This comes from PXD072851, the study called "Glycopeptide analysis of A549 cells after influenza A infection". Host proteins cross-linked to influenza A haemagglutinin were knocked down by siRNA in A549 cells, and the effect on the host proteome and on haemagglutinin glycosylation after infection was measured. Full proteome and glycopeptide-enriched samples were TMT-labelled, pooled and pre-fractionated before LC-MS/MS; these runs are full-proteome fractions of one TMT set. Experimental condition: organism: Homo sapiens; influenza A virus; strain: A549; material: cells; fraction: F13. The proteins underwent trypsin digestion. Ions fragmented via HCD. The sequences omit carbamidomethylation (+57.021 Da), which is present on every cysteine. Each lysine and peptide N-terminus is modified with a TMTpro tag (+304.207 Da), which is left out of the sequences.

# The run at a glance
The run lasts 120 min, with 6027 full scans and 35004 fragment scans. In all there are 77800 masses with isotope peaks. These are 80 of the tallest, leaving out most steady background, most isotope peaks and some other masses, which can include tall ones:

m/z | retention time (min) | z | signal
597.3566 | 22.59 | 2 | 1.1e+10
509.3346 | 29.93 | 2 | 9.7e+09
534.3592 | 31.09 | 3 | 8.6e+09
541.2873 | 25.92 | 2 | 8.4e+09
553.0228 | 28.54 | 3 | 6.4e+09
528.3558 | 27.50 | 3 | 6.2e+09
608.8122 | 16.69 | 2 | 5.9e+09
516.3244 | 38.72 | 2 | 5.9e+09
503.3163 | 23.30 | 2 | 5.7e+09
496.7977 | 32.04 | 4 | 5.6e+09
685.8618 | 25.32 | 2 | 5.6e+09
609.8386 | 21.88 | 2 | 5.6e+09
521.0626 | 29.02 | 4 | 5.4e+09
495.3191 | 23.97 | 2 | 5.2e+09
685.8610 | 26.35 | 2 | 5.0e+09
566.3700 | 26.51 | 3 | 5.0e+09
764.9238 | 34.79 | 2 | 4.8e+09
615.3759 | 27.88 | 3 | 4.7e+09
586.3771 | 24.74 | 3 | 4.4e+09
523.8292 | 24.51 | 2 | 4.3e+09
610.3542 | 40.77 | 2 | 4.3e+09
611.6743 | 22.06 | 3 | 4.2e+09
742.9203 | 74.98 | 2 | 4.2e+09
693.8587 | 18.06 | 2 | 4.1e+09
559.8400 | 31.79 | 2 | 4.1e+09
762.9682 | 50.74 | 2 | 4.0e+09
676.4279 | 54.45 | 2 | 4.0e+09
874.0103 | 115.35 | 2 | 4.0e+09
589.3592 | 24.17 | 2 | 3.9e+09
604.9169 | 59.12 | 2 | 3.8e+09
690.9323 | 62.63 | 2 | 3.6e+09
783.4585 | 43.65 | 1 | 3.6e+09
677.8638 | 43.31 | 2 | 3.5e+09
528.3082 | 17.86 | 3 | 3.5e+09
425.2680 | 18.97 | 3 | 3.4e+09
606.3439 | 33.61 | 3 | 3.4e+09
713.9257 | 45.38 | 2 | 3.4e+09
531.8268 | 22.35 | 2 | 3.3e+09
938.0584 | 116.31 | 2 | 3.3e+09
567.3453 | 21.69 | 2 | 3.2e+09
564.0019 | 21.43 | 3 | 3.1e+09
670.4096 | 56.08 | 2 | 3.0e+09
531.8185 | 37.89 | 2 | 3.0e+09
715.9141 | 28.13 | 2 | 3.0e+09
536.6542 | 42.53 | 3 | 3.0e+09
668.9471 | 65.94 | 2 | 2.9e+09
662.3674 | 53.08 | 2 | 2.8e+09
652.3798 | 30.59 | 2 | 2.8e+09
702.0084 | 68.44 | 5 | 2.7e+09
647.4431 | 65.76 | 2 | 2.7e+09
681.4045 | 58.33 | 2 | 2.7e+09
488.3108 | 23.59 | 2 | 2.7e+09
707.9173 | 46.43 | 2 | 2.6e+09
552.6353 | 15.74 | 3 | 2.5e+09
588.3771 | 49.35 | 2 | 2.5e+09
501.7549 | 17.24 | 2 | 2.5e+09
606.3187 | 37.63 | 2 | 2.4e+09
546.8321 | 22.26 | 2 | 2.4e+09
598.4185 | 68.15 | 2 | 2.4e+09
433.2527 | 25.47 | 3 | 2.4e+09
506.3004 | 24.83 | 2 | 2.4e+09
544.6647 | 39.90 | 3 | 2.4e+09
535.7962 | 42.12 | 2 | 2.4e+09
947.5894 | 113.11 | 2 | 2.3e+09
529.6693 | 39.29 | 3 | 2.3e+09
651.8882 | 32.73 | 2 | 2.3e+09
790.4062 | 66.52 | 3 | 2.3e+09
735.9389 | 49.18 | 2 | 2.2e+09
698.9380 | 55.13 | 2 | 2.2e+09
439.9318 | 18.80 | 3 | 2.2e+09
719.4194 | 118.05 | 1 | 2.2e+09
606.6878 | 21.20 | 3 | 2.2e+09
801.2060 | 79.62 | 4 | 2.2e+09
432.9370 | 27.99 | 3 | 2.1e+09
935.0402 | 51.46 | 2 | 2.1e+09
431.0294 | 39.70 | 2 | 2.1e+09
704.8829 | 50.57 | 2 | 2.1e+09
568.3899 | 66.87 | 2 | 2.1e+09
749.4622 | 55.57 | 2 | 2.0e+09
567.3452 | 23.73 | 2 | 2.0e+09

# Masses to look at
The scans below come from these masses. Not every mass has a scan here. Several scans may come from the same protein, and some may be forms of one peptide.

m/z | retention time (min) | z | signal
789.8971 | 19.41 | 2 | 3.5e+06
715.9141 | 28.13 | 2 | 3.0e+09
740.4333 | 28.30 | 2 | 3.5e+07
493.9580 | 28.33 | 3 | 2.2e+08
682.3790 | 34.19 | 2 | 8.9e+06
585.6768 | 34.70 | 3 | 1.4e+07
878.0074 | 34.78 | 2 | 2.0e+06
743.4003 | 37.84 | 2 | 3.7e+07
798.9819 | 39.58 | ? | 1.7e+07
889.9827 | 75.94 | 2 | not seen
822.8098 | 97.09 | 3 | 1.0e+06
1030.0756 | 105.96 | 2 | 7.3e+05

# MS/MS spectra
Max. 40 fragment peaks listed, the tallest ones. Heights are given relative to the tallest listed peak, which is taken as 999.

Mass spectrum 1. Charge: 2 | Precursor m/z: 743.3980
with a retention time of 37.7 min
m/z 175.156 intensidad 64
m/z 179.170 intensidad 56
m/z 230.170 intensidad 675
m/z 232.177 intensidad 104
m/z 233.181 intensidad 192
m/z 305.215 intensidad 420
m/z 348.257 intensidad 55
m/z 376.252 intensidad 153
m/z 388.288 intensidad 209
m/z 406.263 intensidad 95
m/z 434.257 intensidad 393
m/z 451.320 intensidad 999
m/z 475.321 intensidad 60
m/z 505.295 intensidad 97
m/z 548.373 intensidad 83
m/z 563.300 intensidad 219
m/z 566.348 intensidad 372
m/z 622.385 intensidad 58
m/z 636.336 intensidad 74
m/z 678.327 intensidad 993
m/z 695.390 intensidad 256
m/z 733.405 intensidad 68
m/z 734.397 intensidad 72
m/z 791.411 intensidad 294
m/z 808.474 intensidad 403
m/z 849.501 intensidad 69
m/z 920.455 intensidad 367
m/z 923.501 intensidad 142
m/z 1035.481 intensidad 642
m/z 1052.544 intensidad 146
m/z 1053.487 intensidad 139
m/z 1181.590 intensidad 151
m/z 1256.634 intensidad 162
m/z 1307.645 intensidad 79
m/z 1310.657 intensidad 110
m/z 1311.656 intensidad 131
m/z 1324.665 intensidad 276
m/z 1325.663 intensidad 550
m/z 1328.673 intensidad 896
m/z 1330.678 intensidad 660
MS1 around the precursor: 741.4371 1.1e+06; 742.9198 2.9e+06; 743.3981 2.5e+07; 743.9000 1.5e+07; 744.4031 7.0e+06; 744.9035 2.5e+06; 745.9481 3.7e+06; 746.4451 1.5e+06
Best hit: EEDLEDK
Conf.: 99%
Source protein: Heat shock protein 105 kDa (HSPH1, Q92598)
What each peak is: {"y1": 451.320, "y2": 566.348, "y3": 695.390, "y4": 808.474, "y5": 923.501, "y6": 1052.544, "b1": 434.257, "b2": 563.300, "b3": 678.327, "b4": 791.411, "b5": 920.455, "b6": 1035.481, "a1": 406.263, "parent-H2O²⁺": 734.397, "intact tag": 305.215}

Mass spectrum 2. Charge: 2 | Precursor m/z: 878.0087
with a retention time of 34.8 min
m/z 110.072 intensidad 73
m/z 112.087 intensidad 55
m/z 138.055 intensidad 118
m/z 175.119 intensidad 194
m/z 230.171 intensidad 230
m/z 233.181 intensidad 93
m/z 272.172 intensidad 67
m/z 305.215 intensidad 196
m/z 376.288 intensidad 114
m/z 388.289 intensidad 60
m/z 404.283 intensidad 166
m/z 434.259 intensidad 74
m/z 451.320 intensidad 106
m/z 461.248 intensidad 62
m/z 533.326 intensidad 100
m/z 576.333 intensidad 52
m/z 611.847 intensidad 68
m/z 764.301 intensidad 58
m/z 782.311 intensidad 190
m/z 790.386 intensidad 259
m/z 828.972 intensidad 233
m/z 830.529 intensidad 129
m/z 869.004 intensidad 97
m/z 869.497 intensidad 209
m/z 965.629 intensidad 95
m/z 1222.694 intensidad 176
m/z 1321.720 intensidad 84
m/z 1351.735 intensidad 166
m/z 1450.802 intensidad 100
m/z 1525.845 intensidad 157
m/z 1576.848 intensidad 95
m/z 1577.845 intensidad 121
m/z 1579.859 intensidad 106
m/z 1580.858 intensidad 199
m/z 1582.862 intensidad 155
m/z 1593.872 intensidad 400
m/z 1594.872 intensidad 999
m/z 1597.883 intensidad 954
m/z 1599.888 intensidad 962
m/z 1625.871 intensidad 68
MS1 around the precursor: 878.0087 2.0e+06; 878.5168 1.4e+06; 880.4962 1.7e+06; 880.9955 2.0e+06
Best hit: VEKPTMQASR
Conf.: 99%
Source protein: Ras-related protein Rab-31 (RAB31, Q13636)
What each peak is: {"y1": 175.119, "y4": 461.248, "y7": 790.386, "y8": 1222.694, "y8²⁺": 611.847, "y9": 1351.735, "b1": 404.283, "b2": 533.326, "b3": 965.629, "a1": 376.288, "parent-H2O²⁺": 869.004, "parent-NH3²⁺": 869.497, "imm(R-NH3)": 112.087, "intact tag": 305.215}

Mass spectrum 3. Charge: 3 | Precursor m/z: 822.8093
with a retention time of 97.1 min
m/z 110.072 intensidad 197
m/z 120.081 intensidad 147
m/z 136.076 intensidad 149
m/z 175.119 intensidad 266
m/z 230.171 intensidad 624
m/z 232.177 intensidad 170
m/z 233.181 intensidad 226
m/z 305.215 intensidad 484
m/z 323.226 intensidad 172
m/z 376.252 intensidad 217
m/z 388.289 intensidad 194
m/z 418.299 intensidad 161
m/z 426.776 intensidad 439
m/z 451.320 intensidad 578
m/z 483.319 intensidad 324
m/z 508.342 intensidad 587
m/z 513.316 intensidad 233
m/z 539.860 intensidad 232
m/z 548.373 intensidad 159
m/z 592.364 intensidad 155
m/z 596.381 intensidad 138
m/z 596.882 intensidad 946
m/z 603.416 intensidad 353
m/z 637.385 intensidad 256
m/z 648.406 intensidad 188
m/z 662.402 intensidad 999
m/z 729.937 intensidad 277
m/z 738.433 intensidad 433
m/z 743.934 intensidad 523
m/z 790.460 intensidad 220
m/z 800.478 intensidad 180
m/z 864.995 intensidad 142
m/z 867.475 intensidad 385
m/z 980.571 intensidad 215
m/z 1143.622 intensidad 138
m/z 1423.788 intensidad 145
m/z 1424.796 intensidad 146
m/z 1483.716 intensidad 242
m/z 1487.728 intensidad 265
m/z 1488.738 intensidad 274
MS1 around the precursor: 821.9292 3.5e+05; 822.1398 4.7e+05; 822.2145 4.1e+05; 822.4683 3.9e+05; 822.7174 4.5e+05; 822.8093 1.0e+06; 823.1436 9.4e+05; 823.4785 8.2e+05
Best hit: KDLLNMYIETEGK
Conf.: 99%
Source protein: Heat shock protein 105 kDa (HSPH1, Q92598)
What each peak is: {"y1": 451.320, "y2": 508.342, "y3": 637.385, "y4": 738.433, "y5": 867.475, "y7": 1143.622, "b2²⁺": 426.776, "b3²⁺": 483.319, "b4²⁺": 539.860, "b5²⁺": 596.882, "b6²⁺": 662.402, "b7²⁺": 743.934, "b8²⁺": 800.478, "b9²⁺": 864.995, "imm(Y)": 136.076, "intact tag": 305.215}

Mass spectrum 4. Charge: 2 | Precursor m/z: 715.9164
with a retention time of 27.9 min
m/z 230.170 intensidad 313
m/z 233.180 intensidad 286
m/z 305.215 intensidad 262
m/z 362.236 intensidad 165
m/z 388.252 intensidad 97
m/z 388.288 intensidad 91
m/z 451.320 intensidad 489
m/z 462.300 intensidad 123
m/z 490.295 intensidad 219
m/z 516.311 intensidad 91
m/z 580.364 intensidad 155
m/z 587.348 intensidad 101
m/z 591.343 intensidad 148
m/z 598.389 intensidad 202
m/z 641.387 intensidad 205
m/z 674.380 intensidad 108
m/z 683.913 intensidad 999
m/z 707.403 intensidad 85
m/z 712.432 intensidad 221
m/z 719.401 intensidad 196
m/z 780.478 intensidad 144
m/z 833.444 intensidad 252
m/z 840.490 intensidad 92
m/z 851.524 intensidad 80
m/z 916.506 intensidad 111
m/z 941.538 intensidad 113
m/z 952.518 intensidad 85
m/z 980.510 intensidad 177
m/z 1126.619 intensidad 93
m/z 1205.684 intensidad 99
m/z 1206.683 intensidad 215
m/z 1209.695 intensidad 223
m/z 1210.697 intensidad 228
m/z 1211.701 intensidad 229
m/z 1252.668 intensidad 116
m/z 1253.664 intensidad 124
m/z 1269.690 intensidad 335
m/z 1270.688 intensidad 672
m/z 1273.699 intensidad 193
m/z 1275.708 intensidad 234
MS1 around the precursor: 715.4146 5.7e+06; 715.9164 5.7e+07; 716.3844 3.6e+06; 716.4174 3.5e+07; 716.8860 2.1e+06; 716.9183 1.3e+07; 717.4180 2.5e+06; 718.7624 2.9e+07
Best hit: GQTQNFK
Conf.: 99%
Source protein: Cystine/glutamate transporter (SLC7A11, Q9UPY5)
What each peak is: {"y1": 451.320, "y2": 598.389, "y3": 712.432, "y4": 840.490, "y5": 941.538, "b1": 362.236, "b2": 490.295, "b3": 591.343, "b4": 719.401, "b5": 833.444, "b6": 980.510, "a2": 462.300, "a6": 952.518, "parent-NH3²⁺": 707.403, "intact tag": 305.215}

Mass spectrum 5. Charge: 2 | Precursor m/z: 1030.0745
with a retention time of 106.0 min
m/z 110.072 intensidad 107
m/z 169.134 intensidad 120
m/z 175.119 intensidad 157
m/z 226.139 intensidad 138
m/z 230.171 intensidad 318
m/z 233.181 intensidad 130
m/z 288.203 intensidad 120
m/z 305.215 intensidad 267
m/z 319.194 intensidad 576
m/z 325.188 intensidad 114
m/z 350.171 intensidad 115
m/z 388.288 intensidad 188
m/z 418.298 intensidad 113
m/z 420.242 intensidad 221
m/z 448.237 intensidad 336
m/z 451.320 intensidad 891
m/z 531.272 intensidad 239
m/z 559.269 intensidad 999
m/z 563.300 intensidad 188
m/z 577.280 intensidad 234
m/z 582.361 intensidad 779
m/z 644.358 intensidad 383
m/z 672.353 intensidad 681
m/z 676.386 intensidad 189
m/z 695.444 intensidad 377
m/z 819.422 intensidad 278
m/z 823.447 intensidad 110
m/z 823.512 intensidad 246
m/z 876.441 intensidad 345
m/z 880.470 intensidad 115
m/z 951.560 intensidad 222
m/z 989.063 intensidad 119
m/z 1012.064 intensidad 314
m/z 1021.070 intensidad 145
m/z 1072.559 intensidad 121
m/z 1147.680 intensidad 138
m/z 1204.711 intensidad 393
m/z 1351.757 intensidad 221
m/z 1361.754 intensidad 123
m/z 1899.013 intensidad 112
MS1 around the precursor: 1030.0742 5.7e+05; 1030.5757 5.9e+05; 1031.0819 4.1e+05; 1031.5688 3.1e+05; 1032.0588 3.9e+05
Best hit: unassigned

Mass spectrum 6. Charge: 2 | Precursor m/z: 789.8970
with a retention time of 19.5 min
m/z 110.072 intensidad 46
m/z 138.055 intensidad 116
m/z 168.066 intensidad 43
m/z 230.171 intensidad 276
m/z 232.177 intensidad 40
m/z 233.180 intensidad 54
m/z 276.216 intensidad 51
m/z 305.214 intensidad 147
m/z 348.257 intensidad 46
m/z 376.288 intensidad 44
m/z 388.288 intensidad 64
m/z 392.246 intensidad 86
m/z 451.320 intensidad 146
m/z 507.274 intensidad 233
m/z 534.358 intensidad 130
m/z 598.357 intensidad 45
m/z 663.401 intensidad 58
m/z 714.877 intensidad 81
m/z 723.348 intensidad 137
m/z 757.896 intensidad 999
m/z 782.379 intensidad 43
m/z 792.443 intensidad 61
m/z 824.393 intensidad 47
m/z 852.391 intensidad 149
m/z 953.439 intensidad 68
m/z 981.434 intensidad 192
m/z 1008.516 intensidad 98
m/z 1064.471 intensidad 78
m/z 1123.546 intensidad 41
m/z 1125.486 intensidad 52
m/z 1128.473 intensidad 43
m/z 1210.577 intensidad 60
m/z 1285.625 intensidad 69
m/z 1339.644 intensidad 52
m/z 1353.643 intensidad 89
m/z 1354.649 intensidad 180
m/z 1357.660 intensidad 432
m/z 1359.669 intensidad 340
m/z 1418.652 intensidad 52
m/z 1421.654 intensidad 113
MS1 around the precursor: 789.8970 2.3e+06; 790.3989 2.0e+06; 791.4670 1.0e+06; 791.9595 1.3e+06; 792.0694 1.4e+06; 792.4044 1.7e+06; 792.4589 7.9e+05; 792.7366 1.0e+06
Best hit: SSEDEEM[Oxidation]K
Conf.: 80%
Other candidates: something unlisted [20%]
Source protein: Zinc finger protein Rlf (RLF, Q13129), if the peptide is right
What each peak is: {"y1": 451.320, "y2": 598.357, "b1": 392.246, "b4": 723.348, "b5": 852.391, "b6": 981.434, "b7": 1128.473, "y2-CH4SO": 534.358, "y3-CH4SO": 663.401, "y4-CH4SO": 792.443, "y7-CH4SO": 1123.546, "b7-CH4SO": 1064.471, "a5": 824.393, "a6": 953.439, "parent-CH4SO²⁺": 757.896, "intact tag": 305.214}

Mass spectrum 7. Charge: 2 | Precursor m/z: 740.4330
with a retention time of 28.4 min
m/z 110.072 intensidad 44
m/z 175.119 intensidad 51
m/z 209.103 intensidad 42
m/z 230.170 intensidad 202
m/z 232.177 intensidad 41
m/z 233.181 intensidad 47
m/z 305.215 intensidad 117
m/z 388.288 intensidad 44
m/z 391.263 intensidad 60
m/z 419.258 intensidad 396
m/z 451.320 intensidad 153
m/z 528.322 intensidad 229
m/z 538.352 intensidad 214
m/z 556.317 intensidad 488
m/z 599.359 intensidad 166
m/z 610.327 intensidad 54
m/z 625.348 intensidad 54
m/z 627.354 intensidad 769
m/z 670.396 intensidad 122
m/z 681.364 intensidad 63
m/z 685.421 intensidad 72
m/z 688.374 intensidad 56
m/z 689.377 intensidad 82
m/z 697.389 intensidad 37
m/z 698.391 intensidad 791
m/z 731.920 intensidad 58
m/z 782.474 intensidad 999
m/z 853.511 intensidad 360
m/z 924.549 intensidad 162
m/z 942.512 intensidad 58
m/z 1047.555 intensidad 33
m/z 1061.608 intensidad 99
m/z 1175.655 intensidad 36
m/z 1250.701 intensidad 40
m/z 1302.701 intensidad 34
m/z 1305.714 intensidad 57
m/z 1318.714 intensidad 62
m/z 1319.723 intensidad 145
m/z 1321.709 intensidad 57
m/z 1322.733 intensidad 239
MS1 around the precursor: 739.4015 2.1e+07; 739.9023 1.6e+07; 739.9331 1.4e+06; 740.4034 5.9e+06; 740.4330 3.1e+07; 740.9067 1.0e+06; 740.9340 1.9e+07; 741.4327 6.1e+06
Best hit: NHAAPFSK
Conf.: 99%
Source protein: Heat shock protein 105 kDa (HSPH1, Q92598) (or a close relative)
What each peak is: {"y1": 451.320, "y2": 538.352, "y3": 685.421, "y4": 782.474, "y5": 853.511, "y6": 924.549, "y7": 1061.608, "b1": 419.258, "b2": 556.317, "b3": 627.354, "b4": 698.391, "b6": 942.512, "b3-NH3": 610.327, "b4-NH3": 681.364, "a1": 391.263, "a2": 528.322, "a3": 599.359, "a4": 670.396, "parent-NH3²⁺": 731.920, "int. HA": 209.103, "imm(H)": 110.072, "intact tag": 305.215}

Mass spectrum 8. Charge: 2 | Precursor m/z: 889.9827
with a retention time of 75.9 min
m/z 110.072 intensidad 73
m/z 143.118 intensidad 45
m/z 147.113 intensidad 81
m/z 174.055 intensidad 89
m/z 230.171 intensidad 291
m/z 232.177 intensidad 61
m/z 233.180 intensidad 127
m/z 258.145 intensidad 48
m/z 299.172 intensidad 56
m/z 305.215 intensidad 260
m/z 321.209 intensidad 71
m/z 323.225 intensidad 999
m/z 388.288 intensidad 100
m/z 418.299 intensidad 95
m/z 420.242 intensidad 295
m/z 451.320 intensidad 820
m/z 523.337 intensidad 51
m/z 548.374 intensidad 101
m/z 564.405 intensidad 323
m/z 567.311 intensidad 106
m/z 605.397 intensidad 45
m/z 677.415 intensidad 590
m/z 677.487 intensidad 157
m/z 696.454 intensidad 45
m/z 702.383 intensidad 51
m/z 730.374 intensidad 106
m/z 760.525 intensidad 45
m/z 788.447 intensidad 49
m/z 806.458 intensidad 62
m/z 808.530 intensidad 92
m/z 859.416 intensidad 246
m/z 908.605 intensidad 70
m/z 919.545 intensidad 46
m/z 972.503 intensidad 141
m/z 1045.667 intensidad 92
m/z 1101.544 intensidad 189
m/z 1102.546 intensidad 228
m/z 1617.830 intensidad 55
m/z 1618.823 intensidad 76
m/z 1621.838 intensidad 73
Best hit: not identified

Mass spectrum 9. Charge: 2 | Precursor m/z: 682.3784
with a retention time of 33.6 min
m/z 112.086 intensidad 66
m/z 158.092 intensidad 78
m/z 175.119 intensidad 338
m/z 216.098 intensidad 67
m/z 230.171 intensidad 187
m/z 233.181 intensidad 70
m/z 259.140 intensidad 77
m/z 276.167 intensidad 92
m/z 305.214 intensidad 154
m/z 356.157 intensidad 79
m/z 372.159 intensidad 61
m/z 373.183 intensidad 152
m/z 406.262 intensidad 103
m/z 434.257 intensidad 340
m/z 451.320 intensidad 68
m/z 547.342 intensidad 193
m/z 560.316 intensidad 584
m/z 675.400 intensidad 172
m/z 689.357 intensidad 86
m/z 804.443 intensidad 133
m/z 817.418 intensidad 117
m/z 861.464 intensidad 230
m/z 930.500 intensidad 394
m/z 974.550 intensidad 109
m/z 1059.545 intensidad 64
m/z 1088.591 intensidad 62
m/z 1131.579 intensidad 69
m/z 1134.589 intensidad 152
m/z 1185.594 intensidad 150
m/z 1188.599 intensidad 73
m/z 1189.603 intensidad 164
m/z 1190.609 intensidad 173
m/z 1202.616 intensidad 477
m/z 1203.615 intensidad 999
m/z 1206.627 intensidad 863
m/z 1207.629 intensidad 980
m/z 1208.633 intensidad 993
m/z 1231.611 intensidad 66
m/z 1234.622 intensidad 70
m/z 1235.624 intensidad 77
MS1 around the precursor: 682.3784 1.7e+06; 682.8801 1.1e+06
Best hit: EIQEGLNTR
Conf.: 99%
Source protein: V-type proton ATPase 116 kDa subunit a 2 (ATP6V0A2, Q9Y487)
What each peak is: {"y1": 175.119, "y2": 276.167, "y5": 560.316, "y6": 689.357, "y7": 817.418, "y8": 930.500, "b1": 434.257, "b2": 547.342, "b3": 675.400, "b4": 804.443, "b5": 861.464, "b6": 974.550, "b7": 1088.591, "y1-NH3": 158.092, "y2-NH3": 259.140, "y3-NH3": 373.183, "a1": 406.262, "imm(R-NH3)": 112.086, "intact tag": 305.214}

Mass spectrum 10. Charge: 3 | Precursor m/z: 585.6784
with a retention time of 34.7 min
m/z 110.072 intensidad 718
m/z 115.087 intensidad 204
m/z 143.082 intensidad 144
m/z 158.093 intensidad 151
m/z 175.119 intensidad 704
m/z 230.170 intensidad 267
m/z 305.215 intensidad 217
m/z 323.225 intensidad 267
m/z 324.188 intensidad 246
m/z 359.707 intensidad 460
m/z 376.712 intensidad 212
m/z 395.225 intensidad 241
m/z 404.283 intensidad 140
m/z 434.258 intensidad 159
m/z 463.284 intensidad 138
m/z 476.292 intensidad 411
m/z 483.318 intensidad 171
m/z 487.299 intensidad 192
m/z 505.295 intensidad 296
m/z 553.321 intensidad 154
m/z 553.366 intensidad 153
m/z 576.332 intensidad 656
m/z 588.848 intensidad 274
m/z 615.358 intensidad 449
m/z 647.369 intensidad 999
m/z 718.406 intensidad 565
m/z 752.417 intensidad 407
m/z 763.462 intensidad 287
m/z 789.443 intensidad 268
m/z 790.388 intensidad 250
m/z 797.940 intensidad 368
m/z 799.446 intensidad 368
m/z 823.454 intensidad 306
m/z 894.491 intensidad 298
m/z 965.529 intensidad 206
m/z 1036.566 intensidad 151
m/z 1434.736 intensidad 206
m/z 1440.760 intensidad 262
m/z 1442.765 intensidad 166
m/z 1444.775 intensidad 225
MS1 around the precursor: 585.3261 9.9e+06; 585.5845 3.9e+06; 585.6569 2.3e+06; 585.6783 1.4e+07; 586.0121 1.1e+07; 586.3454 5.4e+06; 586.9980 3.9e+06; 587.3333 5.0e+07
The same neutral mass as scan 2, in a different charge state and at about the same time. Recurring here: that scan's b1, y1 and y7.
Best hit: VEKPTMQASR
Conf.: 90%
Source protein: Ras-related protein Rab-31 (RAB31, Q13636)
What each peak is: {"y1": 175.119, "y7": 790.388, "b1": 404.283, "b3²⁺": 483.318, "y1-NH3": 158.093, "intact tag": 305.215}

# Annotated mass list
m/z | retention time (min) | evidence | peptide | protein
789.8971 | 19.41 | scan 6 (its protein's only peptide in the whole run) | SSEDEEM[Oxidation]K (uncertain) | RLF, if the peptide is right (rests on one peptide)
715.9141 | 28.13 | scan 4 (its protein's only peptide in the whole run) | GQTQNFK | SLC7A11 (rests on one peptide)
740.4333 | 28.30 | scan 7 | NHAAPFSK | HSPH1 (or a close relative)
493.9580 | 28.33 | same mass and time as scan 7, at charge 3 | NHAAPFSK | HSPH1 (or a close relative)
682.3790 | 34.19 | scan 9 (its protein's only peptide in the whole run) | EIQEGLNTR | ATP6V0A2 (rests on one peptide)
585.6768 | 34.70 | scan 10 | VEKPTMQASR | RAB31
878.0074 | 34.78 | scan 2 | VEKPTMQASR | RAB31
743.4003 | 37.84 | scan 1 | EEDLEDK | HSPH1
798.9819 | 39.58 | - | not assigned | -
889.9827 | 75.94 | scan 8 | not assigned | -
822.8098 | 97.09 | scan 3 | KDLLNMYIETEGK | HSPH1
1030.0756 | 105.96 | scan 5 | not assigned | -

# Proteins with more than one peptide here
- Scans 1, 3 and 7: 3 peptides of Heat shock protein 105 kDa (HSPH1, Q92598). These scans cover residues 423-430, 608-620 and 825-831 of its 858 residues. 1 of the peptides could also come from a close relative.